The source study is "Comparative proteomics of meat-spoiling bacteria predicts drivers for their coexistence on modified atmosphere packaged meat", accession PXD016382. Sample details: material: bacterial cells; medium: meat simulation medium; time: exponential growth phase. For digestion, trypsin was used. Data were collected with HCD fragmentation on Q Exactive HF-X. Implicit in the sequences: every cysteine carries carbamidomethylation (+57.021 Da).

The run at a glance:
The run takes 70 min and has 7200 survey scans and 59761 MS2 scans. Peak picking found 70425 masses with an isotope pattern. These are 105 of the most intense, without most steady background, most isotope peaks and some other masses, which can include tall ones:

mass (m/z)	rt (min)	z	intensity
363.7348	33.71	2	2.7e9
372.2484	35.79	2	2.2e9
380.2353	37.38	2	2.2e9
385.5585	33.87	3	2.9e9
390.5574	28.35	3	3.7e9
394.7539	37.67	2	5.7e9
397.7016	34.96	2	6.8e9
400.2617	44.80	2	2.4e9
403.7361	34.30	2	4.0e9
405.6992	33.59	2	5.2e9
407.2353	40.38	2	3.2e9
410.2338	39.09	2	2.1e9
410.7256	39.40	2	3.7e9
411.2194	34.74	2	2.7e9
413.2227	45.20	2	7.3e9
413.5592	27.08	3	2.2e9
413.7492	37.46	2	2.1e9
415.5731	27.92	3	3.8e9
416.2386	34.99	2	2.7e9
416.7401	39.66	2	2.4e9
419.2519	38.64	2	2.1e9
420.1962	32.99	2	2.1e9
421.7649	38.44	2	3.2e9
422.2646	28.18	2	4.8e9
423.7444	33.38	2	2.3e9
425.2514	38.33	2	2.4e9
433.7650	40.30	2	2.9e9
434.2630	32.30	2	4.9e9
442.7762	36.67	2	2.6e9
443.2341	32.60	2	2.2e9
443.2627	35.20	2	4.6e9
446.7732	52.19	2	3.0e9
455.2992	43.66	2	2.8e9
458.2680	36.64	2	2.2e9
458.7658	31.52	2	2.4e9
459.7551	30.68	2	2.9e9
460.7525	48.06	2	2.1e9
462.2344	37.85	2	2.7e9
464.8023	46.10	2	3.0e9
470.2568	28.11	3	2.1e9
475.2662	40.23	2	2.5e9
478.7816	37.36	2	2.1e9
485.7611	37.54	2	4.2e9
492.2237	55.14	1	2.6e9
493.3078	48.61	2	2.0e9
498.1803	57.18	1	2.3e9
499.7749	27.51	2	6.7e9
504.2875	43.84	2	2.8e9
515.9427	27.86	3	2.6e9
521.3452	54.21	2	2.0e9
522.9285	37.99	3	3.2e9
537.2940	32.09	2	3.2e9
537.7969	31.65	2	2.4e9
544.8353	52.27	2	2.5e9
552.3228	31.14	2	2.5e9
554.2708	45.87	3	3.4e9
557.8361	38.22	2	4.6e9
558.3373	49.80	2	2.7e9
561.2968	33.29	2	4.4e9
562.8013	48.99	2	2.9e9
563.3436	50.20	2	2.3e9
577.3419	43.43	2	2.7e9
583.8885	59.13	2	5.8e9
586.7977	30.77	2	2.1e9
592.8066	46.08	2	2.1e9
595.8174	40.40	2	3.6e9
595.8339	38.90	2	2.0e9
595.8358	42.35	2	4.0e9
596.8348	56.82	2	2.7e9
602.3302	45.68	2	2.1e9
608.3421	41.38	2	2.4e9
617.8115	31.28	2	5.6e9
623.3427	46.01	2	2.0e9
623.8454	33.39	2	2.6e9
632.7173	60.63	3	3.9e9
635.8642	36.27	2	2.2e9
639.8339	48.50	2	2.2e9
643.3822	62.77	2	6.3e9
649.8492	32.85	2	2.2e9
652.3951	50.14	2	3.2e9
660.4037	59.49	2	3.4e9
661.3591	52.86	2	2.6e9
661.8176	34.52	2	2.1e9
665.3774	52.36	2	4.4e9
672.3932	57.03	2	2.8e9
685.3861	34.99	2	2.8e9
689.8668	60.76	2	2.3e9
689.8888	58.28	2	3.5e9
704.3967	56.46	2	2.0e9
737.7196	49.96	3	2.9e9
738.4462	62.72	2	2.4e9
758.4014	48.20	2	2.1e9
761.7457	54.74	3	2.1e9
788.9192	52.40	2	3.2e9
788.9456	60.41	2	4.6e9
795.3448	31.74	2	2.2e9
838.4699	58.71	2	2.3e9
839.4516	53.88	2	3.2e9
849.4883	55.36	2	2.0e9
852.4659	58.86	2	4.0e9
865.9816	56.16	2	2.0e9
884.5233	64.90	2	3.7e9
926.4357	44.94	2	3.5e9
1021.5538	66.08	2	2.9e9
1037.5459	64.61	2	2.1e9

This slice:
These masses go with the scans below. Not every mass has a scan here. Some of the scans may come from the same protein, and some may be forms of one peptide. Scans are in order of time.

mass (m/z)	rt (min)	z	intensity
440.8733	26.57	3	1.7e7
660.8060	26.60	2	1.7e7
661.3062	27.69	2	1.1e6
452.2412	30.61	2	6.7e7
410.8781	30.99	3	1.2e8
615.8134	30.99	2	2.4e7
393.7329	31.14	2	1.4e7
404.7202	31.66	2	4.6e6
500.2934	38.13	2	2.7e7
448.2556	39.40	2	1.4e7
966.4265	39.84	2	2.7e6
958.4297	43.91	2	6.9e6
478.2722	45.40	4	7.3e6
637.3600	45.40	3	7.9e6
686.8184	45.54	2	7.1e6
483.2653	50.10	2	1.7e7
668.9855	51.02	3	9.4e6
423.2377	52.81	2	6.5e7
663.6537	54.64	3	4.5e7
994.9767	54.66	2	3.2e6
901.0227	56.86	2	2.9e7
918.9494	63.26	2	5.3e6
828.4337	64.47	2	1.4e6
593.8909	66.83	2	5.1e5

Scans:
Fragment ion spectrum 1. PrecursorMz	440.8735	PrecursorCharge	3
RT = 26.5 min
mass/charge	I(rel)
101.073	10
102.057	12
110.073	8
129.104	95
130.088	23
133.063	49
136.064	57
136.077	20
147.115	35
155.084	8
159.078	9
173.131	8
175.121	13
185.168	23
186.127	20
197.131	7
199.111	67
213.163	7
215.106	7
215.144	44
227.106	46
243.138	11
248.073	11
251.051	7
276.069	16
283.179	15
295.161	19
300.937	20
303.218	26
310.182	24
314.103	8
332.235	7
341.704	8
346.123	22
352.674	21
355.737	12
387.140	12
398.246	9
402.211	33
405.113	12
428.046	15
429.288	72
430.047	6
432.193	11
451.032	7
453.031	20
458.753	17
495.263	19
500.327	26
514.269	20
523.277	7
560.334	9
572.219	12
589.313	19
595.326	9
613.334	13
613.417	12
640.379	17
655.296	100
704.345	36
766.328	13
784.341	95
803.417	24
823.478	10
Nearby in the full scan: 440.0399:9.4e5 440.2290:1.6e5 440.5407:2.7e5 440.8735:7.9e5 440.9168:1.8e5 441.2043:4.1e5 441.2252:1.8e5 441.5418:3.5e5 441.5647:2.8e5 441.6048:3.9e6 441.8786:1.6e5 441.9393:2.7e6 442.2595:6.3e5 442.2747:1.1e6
Annotation:
175.12 y1+ +R
303.22 y2+ +K
589.31 y5+ +GND
295.16 y5++
704.35 y6+ +D
352.67 y6++
803.42 y7+ +V
402.21 y7++
458.75 y8++ +I
523.28 y9++ +E
276.07 b2+ +DC
405.11 b3+ +E
514.27 y9-H2O++
248.07 a2+
102.06 imm. E
Hits:
#1 DCEIVDGNDKR [0.99]

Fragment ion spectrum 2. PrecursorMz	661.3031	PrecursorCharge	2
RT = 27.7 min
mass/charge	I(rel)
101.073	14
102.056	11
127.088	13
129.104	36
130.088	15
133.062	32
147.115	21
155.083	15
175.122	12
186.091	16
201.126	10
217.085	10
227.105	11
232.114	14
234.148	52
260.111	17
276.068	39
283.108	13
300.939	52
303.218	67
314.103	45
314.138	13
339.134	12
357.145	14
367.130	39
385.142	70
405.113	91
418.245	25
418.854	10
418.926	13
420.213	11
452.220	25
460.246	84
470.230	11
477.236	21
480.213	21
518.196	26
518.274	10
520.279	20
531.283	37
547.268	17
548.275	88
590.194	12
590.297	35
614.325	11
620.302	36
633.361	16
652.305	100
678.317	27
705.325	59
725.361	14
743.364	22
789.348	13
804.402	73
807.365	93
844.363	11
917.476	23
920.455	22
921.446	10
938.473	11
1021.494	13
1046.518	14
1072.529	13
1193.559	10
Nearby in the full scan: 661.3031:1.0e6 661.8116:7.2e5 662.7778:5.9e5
Compared with scan 1, this peptide measures about 0.99 Da heavier. Recurring here: scan 1's b2+, b3+, y1+ and y2+. Moved by the same mass: scan 1's y5+ to 590.30, y6+ to 705.33, y7+ to 804.40.
Annotation:
175.12 y1+ +R
303.22 y2+ +K
418.25 y3+ +D
590.30 y5+ +GN[Deamidated]
705.33 y6+ +D
804.40 y7+ +V
917.48 y8+ +I
1046.52 y9+ +E
276.07 b2+ +DC
405.11 b3+ +E
518.20 b4+ +I
102.06 imm. E
Hits:
#1 DCEIVDGN[Deamidated]DKR [0.90]

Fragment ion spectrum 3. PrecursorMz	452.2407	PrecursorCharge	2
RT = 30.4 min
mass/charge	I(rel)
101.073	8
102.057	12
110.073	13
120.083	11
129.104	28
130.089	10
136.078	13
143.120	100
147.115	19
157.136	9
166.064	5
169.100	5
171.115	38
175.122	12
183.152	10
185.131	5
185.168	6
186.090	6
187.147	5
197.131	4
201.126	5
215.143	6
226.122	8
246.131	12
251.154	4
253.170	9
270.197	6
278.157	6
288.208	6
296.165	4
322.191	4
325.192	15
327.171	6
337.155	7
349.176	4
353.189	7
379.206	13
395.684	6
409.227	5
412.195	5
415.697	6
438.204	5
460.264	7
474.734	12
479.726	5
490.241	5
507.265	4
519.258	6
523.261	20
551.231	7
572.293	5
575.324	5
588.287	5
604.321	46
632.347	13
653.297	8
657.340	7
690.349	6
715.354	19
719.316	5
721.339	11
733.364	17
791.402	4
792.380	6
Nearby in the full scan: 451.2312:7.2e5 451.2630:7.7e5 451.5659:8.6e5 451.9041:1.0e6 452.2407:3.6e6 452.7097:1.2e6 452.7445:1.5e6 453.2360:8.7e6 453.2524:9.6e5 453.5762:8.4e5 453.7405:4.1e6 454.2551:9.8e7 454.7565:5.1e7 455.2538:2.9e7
Annotation:
147.12 y1+ +K
278.16 y2+ +M
379.21 y3+ +T
507.27 y4+ +Q
604.32 y5+ +P
733.36 y6+ +E
171.12 b2+ +GI
129.10 y1-H2O+
130.09 y1-NH3+
490.24 y4-NH3+
715.35 y6-H2O+
143.12 a2+
226.12 int. PQ
327.17 int. PQT
101.07 imm. Q
102.06 imm. E
Hits:
#1 GIEPQTMK [0.99]

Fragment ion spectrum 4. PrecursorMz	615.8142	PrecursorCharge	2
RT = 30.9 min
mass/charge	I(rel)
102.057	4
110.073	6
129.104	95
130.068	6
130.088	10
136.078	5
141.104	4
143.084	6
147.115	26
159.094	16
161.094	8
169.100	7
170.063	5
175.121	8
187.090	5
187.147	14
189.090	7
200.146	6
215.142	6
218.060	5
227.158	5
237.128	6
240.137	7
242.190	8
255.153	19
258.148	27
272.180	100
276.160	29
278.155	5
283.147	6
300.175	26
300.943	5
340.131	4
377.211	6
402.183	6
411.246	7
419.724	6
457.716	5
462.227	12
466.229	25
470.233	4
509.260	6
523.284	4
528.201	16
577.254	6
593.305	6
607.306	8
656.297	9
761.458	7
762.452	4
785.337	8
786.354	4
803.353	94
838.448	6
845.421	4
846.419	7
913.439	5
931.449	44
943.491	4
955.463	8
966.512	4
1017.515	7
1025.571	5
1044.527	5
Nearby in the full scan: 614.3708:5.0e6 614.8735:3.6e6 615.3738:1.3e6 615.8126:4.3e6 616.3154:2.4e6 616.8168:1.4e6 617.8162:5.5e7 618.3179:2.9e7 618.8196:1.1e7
Annotation:
147.12 y1+ +K
276.16 y2+ +E
462.23 y4+ +AD
577.25 y5+ +D
803.35 y7+ +PE
402.18 y7++
931.45 y8+ +K
466.23 y8++
1044.53 y9+ +I
300.18 b2+ +WI
955.46 b8+
129.10 y1-H2O+
130.09 y1-NH3+
258.15 y2-H2O+
785.34 y7-H2O+
913.44 y8-H2O+
457.72 y8-NH3++
411.25 b3-NH3+
272.18 a2+
607.31 p-NH3++
242.19 int. IK
470.23 int. KPED
528.20 int. PEDAD
102.06 imm. E
159.09 imm. W
Hits:
#1 WIKPEDADEK [0.99]

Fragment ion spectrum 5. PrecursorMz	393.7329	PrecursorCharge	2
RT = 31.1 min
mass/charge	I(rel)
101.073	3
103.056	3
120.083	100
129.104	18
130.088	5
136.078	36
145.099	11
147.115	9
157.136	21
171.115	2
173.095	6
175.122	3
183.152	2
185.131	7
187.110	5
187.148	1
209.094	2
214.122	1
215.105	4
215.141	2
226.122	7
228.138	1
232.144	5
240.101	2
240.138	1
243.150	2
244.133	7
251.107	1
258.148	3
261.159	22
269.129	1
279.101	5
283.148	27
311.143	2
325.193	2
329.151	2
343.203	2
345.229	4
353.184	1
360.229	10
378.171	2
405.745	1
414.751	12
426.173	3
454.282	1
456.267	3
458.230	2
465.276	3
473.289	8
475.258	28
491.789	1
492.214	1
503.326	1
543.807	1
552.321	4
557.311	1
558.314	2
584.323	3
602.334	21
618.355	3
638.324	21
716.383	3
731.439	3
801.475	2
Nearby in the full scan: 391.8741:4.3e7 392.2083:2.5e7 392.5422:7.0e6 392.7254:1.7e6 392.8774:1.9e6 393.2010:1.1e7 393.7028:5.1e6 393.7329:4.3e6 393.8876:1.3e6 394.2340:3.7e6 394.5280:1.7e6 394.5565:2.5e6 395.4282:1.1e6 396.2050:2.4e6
Annotation:
175.12 y1+ +R
232.14 y2+ +G
345.23 y3+ +I
473.29 y4+ +Q
602.33 y5+ +E
185.13 b2+ +AL
456.27 y4-NH3+
584.32 y5-H2O+
157.14 a2+
101.07 imm. Q
Hits:
#1 ALEQIGR [0.98]

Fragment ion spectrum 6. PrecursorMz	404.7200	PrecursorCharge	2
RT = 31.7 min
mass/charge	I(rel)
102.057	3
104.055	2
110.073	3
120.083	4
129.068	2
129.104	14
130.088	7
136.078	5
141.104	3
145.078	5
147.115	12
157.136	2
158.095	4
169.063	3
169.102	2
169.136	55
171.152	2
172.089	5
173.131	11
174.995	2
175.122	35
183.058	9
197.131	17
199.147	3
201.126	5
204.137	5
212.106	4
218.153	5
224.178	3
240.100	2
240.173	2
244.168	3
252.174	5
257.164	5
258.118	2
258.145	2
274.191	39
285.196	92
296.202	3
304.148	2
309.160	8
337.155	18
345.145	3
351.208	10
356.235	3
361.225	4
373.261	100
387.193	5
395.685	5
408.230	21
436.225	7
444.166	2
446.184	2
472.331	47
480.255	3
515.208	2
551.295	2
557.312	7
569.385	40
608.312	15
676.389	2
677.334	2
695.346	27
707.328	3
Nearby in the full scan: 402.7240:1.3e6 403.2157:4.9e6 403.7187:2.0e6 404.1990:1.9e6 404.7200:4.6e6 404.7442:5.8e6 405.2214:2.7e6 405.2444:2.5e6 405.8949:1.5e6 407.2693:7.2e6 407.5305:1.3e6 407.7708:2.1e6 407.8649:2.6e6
Annotation:
147.12 y1+ +K
204.14 y2+ +G
351.21 y3+ +F
480.26 y4+ +E
551.30 y5+ +A
608.31 y6+ +G
695.35 y7+ +S
201.13 b2+ +IS
129.10 y1-H2O+
130.09 y1-NH3+
677.33 y7-H2O+
173.13 a2+
102.06 imm. E
120.08 imm. F
Hits:
#1 ISGAEFGK [0.90]

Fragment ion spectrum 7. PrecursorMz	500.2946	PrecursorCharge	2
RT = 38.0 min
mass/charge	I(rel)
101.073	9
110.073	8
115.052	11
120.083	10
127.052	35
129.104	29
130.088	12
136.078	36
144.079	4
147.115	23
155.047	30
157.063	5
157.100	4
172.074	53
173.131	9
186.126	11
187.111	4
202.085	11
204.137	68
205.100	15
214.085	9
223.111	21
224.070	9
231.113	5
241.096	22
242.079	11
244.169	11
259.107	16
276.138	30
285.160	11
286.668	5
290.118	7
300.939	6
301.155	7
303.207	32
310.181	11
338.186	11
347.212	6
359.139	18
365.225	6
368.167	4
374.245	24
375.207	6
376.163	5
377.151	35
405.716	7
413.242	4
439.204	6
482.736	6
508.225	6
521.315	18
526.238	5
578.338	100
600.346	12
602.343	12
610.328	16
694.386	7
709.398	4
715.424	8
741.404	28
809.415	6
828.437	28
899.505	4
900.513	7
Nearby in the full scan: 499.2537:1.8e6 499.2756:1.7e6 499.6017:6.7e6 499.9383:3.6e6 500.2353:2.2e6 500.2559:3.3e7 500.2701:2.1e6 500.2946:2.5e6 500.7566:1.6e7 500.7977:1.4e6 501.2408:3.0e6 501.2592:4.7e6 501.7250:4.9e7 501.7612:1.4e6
Annotation:
147.12 y1+ +K
244.17 y2+ +P
602.34 y6+
715.42 y7+ +I
900.51 y9+ +GQ
157.10 b2+ +VG
285.16 b3+ +Q
130.09 y1-NH3+
129.10 a2+
101.07 imm. Q
Hits:
#1 VGQIGVMAPK [0.90]
Likely interfering peptide: GNSYGFAVGK/2 at m/z 500.26, with b2+ 172.07, y2+ 204.14, b3+ 259.11, y3+ 303.21, y4+ 374.25, y5+ 521.32, y6+ 578.34, y7+ 741.40, y8+ 828.44

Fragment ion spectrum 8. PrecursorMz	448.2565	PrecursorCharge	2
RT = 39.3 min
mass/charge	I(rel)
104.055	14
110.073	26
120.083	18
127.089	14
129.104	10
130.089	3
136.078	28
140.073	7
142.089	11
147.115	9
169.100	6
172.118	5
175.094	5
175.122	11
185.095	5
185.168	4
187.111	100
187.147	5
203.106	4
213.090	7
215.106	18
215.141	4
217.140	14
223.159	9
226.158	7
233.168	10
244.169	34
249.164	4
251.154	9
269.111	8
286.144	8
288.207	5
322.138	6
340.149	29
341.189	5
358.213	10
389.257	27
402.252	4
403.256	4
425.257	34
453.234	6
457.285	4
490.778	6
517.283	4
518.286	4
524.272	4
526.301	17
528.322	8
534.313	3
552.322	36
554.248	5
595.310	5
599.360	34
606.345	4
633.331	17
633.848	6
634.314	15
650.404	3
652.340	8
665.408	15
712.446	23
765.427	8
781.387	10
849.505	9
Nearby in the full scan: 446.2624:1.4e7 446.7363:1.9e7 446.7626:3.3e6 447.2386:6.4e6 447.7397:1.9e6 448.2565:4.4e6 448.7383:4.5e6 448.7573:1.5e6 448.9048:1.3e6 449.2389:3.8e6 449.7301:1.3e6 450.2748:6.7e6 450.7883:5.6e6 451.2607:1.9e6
Annotation:
175.12 y1+ +R
288.21 y2+ +I
389.26 y3+ +T
552.32 y4+ +Y
665.41 y5+ +L
534.31 y4-H2O+
213.09 b2-H2O+
203.11 a2+
136.08 imm. Y
Hits:
#1 ETLYTIR [0.99]

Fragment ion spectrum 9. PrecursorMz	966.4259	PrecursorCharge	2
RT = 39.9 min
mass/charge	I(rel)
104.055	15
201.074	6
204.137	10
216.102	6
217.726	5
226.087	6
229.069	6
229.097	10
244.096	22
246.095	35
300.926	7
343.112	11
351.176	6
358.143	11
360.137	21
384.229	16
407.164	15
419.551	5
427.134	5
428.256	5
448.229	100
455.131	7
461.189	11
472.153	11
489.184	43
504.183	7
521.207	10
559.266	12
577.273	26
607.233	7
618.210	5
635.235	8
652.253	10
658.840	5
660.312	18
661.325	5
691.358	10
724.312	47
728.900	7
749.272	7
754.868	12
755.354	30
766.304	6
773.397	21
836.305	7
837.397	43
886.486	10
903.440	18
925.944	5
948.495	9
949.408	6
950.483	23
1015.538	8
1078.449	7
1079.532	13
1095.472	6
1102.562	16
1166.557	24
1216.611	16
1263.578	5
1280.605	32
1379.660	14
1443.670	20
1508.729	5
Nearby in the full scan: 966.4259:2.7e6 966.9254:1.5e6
Annotation:
204.14 y2+ +GK
351.18 y3+ +M[Oxidation]
448.23 y4+ +P
577.27 y5+ +E
724.31 y6+ +M[Oxidation]
837.40 y7+ +I
950.48 y8+ +I
1079.53 y9+ +E
1166.56 y10+ +S
1280.61 y11+ +N
1443.67 y12+ +Y
246.10 b2+ +MN
360.14 b3+ +N
489.18 b4+ +E
652.25 b5+ +Y
384.23 y4-CH4SO+
559.27 y5-H2O+
660.31 y6-CH4SO+
773.40 y7-CH4SO+
886.49 y8-CH4SO+
1102.56 y10-CH4SO+
1216.61 y11-CH4SO+
1263.58 y11-NH3+
229.07 b2-NH3+
343.11 b3-NH3+
472.15 b4-NH3+
749.27 b6-NH3+
836.31 b7-NH3+
461.19 a4+
216.10 int. NE-CO
226.09 int. NE-H2O
229.10 int. NN
244.10 int. NE
358.14 int. NNE
407.16 int. NEY
521.21 int. NNEY
104.06 imm. M
Hits:
#1 MNNEYNSEIIM[Oxidation]EPM[Oxidation]GK [0.99]

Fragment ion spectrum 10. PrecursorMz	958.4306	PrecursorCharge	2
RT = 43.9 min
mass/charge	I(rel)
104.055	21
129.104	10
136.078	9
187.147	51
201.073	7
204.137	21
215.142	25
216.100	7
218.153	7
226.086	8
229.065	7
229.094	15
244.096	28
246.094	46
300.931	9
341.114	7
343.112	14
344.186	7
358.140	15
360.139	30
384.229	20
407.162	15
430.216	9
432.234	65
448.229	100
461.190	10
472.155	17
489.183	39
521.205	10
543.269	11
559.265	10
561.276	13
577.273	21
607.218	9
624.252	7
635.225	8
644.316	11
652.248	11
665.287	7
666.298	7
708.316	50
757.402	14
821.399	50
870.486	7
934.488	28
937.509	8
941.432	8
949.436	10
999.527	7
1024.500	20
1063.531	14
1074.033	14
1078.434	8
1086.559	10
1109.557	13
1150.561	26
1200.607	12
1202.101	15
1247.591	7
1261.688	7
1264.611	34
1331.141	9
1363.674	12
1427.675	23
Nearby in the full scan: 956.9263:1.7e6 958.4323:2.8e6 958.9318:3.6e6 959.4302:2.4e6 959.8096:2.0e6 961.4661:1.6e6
Compared with scan 9, this peptide measures about 15.99 Da lighter. Shared peaks include that scan's b2+, b3+, b4+, b5+, y2+, y4+ and y5+. Moved by the same mass: scan 9's y6+ to 708.32, y7+ to 821.40, y8+ to 934.49, y9+ to 1063.53, y10+ to 1150.56.
Annotation:
204.14 y2+ +GK
448.23 y4+ +PM[Oxidation]
577.27 y5+ +E
708.32 y6+ +M
821.40 y7+ +I
934.49 y8+ +I
1063.53 y9+ +E
1150.56 y10+ +S
1264.61 y11+ +N
1427.68 y12+ +Y
246.09 b2+ +MN
360.14 b3+ +N
489.18 b4+ +E
652.25 b5+ +Y
129.10 y1-H2O+
384.23 y4-CH4SO+
430.22 y4-H2O+
559.27 y5-H2O+
644.32 y6-CH4SO+
757.40 y7-CH4SO+
870.49 y8-CH4SO+
999.53 y9-CH4SO+
1086.56 y10-CH4SO+
1200.61 y11-CH4SO+
1247.59 y11-NH3+
1363.67 y12-CH4SO+
229.07 b2-NH3+
343.11 b3-NH3+
472.16 b4-NH3+
635.23 b5-NH3+
1078.43 b9-NH3+
461.19 a4+
624.25 a5+
216.10 int. NE-CO
226.09 int. NE-H2O
229.09 int. NN
244.10 int. NE
358.14 int. NNE
407.16 int. NEY
521.21 int. NNEY
104.06 imm. M
136.08 imm. Y
Hits:
#1 MNNEYNSEIIMEPM[Oxidation]GK [0.95]

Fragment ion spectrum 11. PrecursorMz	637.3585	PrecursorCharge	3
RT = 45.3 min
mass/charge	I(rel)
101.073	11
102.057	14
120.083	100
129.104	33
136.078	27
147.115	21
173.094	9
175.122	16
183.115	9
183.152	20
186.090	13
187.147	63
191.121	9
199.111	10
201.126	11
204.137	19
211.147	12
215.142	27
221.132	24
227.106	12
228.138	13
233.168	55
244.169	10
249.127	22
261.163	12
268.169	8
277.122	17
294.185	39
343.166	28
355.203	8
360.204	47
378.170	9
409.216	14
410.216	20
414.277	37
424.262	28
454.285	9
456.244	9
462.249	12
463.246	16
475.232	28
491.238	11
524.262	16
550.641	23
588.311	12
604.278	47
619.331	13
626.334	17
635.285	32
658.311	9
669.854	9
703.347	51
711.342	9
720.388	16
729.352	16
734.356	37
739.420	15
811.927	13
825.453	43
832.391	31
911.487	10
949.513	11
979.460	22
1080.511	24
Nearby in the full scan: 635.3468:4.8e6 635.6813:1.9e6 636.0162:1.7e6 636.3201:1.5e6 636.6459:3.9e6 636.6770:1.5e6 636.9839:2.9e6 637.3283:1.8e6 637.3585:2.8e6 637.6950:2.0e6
Annotation:
147.12 y1+ +K
454.29 y4+ +HAV
626.33 y6+ +GD
739.42 y7+ +L
720.39 y13++
825.45 y15++ +PL
550.64 y15+++
261.16 b2+ +FI
129.10 y1-H2O+
233.17 a2+
102.06 imm. E
120.08 imm. F
Hits:
#1 FIPLTDKNELLGDHAVK [0.90]
Likely interfering peptide: TLEEGQAVTFEVEDGQR/3 at m/z 636.65, with y1+ 175.12, b2+ 215.14, y3+ 360.20, y4+ 475.23, y5+ 604.28, b6+ 658.31, y6+ 703.35, b7+ 729.35, y7+ 832.39, y8+ 979.46, y9+ 1080.51

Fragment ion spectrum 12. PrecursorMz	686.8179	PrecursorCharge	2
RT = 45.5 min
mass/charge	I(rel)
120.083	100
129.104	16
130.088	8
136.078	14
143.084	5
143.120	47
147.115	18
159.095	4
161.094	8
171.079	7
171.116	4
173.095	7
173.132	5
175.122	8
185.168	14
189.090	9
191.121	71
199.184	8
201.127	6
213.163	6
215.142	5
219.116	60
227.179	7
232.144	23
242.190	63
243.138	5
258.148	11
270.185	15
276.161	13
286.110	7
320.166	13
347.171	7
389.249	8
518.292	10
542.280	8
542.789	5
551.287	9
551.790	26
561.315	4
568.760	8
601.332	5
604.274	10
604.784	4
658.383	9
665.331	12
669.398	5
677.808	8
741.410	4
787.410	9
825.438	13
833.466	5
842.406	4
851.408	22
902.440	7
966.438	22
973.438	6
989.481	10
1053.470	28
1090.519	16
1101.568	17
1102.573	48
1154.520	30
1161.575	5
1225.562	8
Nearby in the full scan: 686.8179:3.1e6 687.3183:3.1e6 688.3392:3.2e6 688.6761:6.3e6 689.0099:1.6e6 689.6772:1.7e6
Annotation:
147.12 y1+ +K
276.16 y2+ +E
389.25 y3+ +I
518.29 y4+ +E
665.33 y5+ +M[Oxidation]
851.41 y6+ +W
966.44 y7+ +D
1053.47 y8+ +S
1154.52 y9+ +T
1225.56 y10+ +A
219.12 b2+ +FA
320.17 b3+ +T
129.10 y1-H2O+
130.09 y1-NH3+
258.15 y2-H2O+
601.33 y5-CH4SO+
787.41 y6-CH4SO+
902.44 y7-CH4SO+
1090.52 y9-CH4SO+
568.76 y9-H2O++
604.27 y10-H2O++
191.12 a2+
677.81 p-H2O++
161.09 int. TS-CO
171.08 int. TS-H2O
173.10 int. AT
189.09 int. TS
215.14 int. EI-CO
243.14 int. EI
120.08 imm. F
159.10 imm. W
Hits:
#1 FATSDWM[Oxidation]EIEK [0.99]

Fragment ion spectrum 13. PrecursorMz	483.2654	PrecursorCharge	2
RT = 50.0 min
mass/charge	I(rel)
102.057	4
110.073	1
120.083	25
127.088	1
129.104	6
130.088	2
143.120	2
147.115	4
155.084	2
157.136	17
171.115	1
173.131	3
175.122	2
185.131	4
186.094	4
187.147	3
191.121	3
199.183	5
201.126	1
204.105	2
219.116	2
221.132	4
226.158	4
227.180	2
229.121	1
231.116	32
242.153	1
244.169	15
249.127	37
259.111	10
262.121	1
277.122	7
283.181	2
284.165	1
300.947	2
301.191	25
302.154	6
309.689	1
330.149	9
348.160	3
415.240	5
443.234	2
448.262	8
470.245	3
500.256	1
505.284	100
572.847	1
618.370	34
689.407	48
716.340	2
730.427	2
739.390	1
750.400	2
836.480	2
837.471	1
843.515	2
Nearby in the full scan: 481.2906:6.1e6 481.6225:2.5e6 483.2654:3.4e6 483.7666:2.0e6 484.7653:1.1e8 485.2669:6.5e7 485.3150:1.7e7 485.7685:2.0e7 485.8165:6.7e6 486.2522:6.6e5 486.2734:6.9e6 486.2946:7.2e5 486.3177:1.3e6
Annotation:
147.12 y1+ +K
244.17 y2+ +P
301.19 y3+ +G
448.26 y4+ +F
505.28 y5+ +G
618.37 y6+ +I
309.69 y6++
689.41 y7+ +A
836.48 y8+ +F
277.12 b2+ +EF
348.16 b3+ +A
129.10 y1-H2O+
130.09 y1-NH3+
226.16 y2-H2O+
283.18 y3-H2O+
284.17 y3-NH3+
259.11 b2-H2O+
330.15 b3-H2O+
443.23 b4-H2O+
500.26 b5-H2O+
102.06 a1+
249.13 a2+
127.09 int. GP-CO
143.12 int. IG-CO
155.08 int. GP
157.14 int. AI-CO
171.12 int. IG
185.13 int. AI
191.12 int. FA-CO
219.12 int. FA
242.15 int. AIG
262.12 int. GFG
302.15 int. FGP
120.08 imm. F
Hits:
#1 EFAIGFGPK [0.99]

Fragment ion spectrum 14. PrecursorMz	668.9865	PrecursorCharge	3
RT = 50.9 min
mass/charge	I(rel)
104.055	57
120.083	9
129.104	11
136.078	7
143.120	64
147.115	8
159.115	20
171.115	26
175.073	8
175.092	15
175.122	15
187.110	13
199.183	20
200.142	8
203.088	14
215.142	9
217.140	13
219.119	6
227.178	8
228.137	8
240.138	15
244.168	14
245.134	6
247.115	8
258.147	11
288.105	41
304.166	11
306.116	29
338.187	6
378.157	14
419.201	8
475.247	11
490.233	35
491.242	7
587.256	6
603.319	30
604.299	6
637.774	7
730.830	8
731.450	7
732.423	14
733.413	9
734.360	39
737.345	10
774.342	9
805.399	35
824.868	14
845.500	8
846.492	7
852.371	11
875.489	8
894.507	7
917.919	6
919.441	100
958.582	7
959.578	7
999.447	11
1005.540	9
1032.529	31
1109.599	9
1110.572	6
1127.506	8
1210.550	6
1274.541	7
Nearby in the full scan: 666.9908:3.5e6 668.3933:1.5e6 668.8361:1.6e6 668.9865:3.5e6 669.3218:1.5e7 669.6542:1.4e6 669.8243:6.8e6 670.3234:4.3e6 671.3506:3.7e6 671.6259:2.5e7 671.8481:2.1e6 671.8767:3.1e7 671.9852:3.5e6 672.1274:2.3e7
Annotation:
175.12 y1+ +R
338.19 y2+ +Y
475.25 y3+ +H
737.35 y5+ +FD
852.37 y6+ +D
999.45 y7+ +F
1127.51 y8+ +Q
1274.54 y9+ +M[Oxidation]
637.77 y9++
730.83 y11++ +SV
774.34 y12++ +S
824.87 y13++ +T
917.92 y15++ +SV
171.12 b2+ +GI
258.15 b3+ +S
1210.55 y9-CH4SO+
240.14 b3-H2O+
143.12 a2+
104.06 imm. M
120.08 imm. F
136.08 imm. Y
Hits:
#1 GISVTSSVM[Oxidation]QFDFDHYR [0.99]
Likely interfering peptide: SSMINAMLGEER/2 at m/z 669.32, with b2+ 175.07, y2+ 304.17, b3+ 306.12, b4+ 419.20, y4+ 490.23, y5+ 603.32, y6+ 734.36, y7+ 805.40, y8+ 919.44, y9+ 1032.53

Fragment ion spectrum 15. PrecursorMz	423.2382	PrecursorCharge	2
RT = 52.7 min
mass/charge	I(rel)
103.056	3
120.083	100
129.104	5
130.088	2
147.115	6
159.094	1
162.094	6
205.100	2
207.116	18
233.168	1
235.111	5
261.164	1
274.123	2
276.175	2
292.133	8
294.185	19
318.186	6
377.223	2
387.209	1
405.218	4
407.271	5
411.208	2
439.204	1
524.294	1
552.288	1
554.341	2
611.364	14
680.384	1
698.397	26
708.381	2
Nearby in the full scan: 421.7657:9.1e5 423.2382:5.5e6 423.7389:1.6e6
Annotation:
147.12 y1+ +K
294.19 y2+ +F
407.27 y3+ +I
554.34 y4+ +F
611.36 y5+ +G
698.40 y6+ +S
235.11 b2+ +FS
292.13 b3+ +G
439.20 b4+ +F
552.29 b5+ +I
129.10 y1-H2O+
130.09 y1-NH3+
276.18 y2-H2O+
680.38 y6-H2O+
274.12 b3-H2O+
207.12 a2+
411.21 a4+
524.29 a5+
205.10 int. GF
233.17 int. FI-CO
261.16 int. FI
318.19 int. GFI
405.22 int. SGFI
120.08 imm. F
Hits:
#1 FSGFIFK [0.99]

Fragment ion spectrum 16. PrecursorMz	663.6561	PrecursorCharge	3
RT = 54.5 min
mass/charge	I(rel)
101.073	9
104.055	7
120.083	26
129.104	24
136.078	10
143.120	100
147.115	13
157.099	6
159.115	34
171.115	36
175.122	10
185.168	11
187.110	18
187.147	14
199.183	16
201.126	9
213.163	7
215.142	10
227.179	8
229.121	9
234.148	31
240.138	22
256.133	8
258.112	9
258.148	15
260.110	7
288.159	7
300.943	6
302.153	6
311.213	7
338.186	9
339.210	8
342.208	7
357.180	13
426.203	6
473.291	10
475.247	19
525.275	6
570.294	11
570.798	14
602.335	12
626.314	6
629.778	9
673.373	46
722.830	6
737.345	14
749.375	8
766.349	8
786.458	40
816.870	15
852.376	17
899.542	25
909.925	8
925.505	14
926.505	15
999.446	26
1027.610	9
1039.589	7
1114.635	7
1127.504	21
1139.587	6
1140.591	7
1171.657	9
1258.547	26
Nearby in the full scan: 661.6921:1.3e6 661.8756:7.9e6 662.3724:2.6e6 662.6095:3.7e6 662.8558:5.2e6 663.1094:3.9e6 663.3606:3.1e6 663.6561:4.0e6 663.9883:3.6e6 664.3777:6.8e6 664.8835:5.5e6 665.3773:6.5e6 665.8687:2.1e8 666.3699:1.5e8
Compared with scan 14, the neutral mass is about 15.99 Da lighter. The peaks in common include scan 14's b3+, y1+, y2+, y3+, y5+, y6+, y7+ and y8+. Shifted by that mass, divided by the ion's charge: scan 14's y9+ to 1258.55, y9++ to 629.78, y11++ to 722.83, y12++ to 766.35, y13++ to 816.87.
Annotation:
175.12 y1+ +R
338.19 y2+ +Y
475.25 y3+ +H
737.35 y5+ +FD
852.38 y6+ +D
999.45 y7+ +F
1127.50 y8+ +Q
1258.55 y9+ +M
629.78 y9++
722.83 y11++ +SV
766.35 y12++ +S
816.87 y13++ +T
909.93 y15++ +SV
171.12 b2+ +GI
258.15 b3+ +S
240.14 b3-H2O+
339.21 b4-H2O+
143.12 a2+
159.12 int. SV-CO
187.11 int. SV
201.13 int. IS
260.11 int. MQ
288.16 int. SVT
101.07 imm. Q
104.06 imm. M
120.08 imm. F
136.08 imm. Y
Hits:
#1 GISVTSSVMQFDFDHYR [0.99]
Likely interfering peptide: GVGSQLIAEALNR/2 at m/z 664.38, with b2+ 157.10, y4+ 473.29, y5+ 602.34, y6+ 673.37, y7+ 786.46, y8+ 899.54, b10+ 926.51, y9+ 1027.61, b11+ 1039.59, y10+ 1114.64, y11+ 1171.66

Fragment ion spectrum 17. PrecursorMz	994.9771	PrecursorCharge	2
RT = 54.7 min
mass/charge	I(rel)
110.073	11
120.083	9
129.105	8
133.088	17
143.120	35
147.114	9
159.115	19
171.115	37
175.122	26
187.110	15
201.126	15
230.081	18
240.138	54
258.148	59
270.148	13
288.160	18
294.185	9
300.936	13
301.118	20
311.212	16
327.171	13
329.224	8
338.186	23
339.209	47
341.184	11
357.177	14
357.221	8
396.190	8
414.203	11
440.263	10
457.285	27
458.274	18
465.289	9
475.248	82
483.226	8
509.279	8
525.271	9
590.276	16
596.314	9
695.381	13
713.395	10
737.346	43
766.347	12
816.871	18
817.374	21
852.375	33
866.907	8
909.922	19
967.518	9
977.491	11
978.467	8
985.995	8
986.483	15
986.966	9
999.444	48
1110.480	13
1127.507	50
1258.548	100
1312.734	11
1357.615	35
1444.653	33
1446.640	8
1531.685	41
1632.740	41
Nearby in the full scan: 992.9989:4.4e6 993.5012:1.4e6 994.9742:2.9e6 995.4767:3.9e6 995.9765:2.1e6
The same neutral mass as scan 16, at another charge and at about the same time. Shared peaks include that scan's y5+, y6+, y7+, y8+, y9+, y12++, y13++ and y15++.
Annotation:
175.12 y1+ +R
338.19 y2+ +Y
475.25 y3+ +H
590.28 y4+ +D
737.35 y5+ +F
852.38 y6+ +D
999.44 y7+ +F
1127.51 y8+ +Q
1258.55 y9+ +M
1357.62 y10+ +V
1444.65 y11+ +S
1531.69 y12+ +S
766.35 y12++
1632.74 y13+ +T
816.87 y13++
909.92 y15++ +SV
171.12 b2+ +GI
258.15 b3+ +S
357.22 b4+ +V
1110.48 y8-NH3+
240.14 b3-H2O+
339.21 b4-H2O+
713.40 b8-H2O+
817.37 b15-H2O++
143.12 a2+
329.22 a4+
159.12 int. SV-CO
187.11 int. SV
201.13 int. IS
270.15 int. SVT-H2O
288.16 int. SVT
110.07 imm. H
120.08 imm. F
Hits:
#1 GISVTSSVMQFDFDHYR [0.99]

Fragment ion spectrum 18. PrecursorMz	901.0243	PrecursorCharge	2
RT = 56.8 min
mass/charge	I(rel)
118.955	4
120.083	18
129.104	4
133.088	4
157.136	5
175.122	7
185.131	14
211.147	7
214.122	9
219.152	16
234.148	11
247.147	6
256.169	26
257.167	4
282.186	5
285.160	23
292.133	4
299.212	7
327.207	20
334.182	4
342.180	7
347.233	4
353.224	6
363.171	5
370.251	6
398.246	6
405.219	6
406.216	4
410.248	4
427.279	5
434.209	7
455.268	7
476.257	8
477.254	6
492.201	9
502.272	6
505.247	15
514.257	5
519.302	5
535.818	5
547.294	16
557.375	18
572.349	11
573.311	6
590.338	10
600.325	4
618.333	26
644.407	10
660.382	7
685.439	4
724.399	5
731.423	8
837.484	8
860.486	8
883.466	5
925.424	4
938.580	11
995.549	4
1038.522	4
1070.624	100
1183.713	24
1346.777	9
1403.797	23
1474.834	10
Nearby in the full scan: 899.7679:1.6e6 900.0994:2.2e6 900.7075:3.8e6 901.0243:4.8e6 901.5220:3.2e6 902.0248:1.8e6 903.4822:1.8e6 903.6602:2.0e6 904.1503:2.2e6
Annotation:
234.15 y2+ +SK
347.23 y3+ +I
557.38 y5+ +PL
644.41 y6+ +S
860.49 y8+ +SE
1070.62 y10+ +PL
535.82 y10++
1183.71 y11+ +L
1346.78 y12+ +Y
1403.80 y13+ +G
1474.83 y14+ +A
185.13 b2+ +IA
256.17 b3+ +A
327.21 b4+ +A
398.25 b5+ +A
455.27 b6+ +G
618.33 b7+ +Y
731.42 b8+ +L
129.10 y1-H2O+
600.33 b7-H2O+
157.14 a2+
299.21 a4+
370.25 a5+
590.34 a7+
211.15 int. LP
214.12 int. AAA
285.16 int. AAAA
292.13 int. AGY
334.18 int. GYL
363.17 int. AAGY
405.22 int. AGYL
514.26 int. PLSES
Hits:
#1 IAAAAGYLPLSESPLISK [0.99]

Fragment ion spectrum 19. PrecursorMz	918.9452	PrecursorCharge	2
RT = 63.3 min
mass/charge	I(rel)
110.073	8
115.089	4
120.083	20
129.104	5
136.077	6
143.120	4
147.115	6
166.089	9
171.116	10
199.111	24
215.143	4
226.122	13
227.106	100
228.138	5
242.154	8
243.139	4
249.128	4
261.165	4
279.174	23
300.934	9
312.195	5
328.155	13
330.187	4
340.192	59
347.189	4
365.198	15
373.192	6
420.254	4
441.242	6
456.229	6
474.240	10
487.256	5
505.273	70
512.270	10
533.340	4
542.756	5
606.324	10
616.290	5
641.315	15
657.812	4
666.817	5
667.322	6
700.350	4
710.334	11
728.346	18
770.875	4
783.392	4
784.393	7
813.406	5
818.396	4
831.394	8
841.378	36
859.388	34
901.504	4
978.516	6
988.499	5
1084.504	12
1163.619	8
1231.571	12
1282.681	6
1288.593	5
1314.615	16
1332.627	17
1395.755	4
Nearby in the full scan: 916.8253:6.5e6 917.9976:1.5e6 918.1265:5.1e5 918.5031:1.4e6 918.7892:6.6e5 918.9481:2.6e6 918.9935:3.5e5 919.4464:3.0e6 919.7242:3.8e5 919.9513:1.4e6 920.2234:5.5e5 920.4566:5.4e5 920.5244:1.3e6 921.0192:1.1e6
Annotation:
166.09 y1+ +F
279.17 y2+ +L
505.27 y4+ +PE
606.32 y5+ +T
978.52 y8+ +PQF
228.14 b2+ +NL
365.20 b3+ +H
512.27 b4+ +F
641.32 b5+ +E
728.35 b6+ +S
859.39 b7+ +M
1084.50 b9+ +PQ
542.76 b9++
1231.57 b10+ +F
616.29 b10++
1332.63 b11+ +T
666.82 b11++
261.17 y2-H2O+
347.19 b3-H2O+
710.33 b6-H2O+
841.38 b7-H2O+
1314.62 b11-H2O+
657.81 b11-H2O++
700.35 a6+
831.39 a7+
171.12 int. TP-CO
199.11 int. TP
215.14 int. EL-CO
226.12 int. PQ
227.11 int. PE
243.14 int. EL
249.13 int. FT
328.16 int. TPE
340.19 int. PEL
373.19 int. PQF
441.24 int. TPEL
474.24 int. PQFT
110.07 imm. H
120.08 imm. F
667.32 b11++ M+1
Hits:
#1 NLHFESMPQFTPELF [0.99]

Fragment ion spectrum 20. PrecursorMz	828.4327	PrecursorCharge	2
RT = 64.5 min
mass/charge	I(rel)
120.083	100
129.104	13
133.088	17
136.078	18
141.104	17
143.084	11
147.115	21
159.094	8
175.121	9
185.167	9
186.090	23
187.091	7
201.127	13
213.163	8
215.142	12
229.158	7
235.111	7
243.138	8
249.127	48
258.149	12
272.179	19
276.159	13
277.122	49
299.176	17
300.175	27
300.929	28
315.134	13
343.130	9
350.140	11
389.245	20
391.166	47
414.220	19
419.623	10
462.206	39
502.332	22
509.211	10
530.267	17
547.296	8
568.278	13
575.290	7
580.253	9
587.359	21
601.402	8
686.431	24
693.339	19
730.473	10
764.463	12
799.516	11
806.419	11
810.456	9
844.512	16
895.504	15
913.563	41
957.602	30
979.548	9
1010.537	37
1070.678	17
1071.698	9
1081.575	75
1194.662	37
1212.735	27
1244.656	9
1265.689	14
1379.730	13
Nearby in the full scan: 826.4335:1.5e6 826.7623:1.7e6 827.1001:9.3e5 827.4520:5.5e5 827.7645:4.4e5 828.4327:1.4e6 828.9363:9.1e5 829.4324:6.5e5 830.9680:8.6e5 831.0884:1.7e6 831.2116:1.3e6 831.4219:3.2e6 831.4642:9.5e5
Annotation:
147.12 y1+ +K
276.16 y2+ +E
389.25 y3+ +I
502.33 y4+ +L
601.40 y5+ +V
764.46 y6+ +Y
895.50 y7+ +M
1010.54 y8+ +D
1081.58 y9+ +A
1194.66 y10+ +L
1265.69 y11+ +A
1379.73 y12+ +N
277.12 b2+ +FE
391.17 b3+ +N
462.21 b4+ +A
575.29 b5+ +L
129.10 y1-H2O+
258.15 y2-H2O+
249.13 a2+
547.30 a5+
185.17 int. VL-CO
186.09 int. NA
213.16 int. VL
215.14 int. IE-CO
243.14 int. IE
299.18 int. NAL
315.13 int. ENA
509.21 int. DMYV
120.08 imm. F
136.08 imm. Y
Hits:
#1 FENALADMYVLIEK [0.99]

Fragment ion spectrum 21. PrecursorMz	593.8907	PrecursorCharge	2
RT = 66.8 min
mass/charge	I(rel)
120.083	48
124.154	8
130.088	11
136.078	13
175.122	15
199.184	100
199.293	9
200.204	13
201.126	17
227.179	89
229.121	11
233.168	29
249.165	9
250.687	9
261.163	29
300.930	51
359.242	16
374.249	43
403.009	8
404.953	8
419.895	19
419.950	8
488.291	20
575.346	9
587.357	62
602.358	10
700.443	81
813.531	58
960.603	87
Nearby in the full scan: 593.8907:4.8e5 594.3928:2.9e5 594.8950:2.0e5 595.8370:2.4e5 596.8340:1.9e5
Annotation:
175.12 y1+ +R
359.24 y3+ +AI
488.29 y4+ +E
587.36 y5+ +V
700.44 y6+ +I
813.53 y7+ +L
960.60 y8+ +F
227.18 b2+ +LL
374.25 b3+ +F
199.18 a2+
201.13 int. VE-CO
229.12 int. VE
233.17 int. LF-CO
261.16 int. LF
120.08 imm. F
Hits:
#1 LLFLIVEAIR [0.99]

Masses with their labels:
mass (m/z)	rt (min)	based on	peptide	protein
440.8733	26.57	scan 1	DCEIVDGNDKR	rseP
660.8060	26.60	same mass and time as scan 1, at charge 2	DCEIVDGNDKR	rseP
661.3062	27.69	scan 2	DCEIVDGN[Deamidated]DKR	rseP
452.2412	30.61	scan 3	GIEPQTMK	prfC
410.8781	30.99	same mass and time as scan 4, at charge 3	WIKPEDADEK	prfC
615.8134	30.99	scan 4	WIKPEDADEK	prfC
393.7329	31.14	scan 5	ALEQIGR	cdaA
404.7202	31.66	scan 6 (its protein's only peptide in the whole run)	ISGAEFGK	Sugar O-acetyltransferase (A0A1D2LN55) (rests on one peptide)
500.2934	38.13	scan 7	VGQIGVMAPK	rseP
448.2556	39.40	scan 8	ETLYTIR	rseP
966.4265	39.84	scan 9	MNNEYNSEIIM[Oxidation]EPM[Oxidation]GK	prfC
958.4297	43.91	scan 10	MNNEYNSEIIMEPM[Oxidation]GK	prfC
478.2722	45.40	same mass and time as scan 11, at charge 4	FIPLTDKNELLGDHAVK	prfC
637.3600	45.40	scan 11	FIPLTDKNELLGDHAVK	prfC
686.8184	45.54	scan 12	FATSDWM[Oxidation]EIEK	prfC
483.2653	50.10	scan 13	EFAIGFGPK	rseP
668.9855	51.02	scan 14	GISVTSSVM[Oxidation]QFDFDHYR	prfC
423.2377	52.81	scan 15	FSGFIFK	prfC
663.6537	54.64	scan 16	GISVTSSVMQFDFDHYR	prfC
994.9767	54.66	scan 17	GISVTSSVMQFDFDHYR	prfC
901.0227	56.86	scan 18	IAAAAGYLPLSESPLISK	cdaA
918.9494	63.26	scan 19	NLHFESMPQFTPELF	prfC
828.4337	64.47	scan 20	FENALADMYVLIEK	rarA
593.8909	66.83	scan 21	LLFLIVEAIR	rseP

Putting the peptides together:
- Scans 1, 2, 7, 8, 13 and 21: 5 peptides of Zinc metalloprotease (rseP, A0A2X0S747). These scans cover residues 35-43, 51-57, 143-153, 279-288 and 375-384 of its 422 residues.
- Scans 3, 4, 9, 10, 11, 12, 14, 15, 16, 17 and 19: 8 peptides of Peptide chain release factor 3 (prfC, A0A1D2K1X5). These scans cover residues 53-63, 66-82, 117-124, 201-217, 295-301, 384-398, 453-468 and 473-482 of its 524 residues.
- Scans 5 and 18: 2 peptides of Diadenylate cyclase (cdaA, A0A2X0R0G6). These scans cover residues 85-91 and 178-195 of its 269 residues.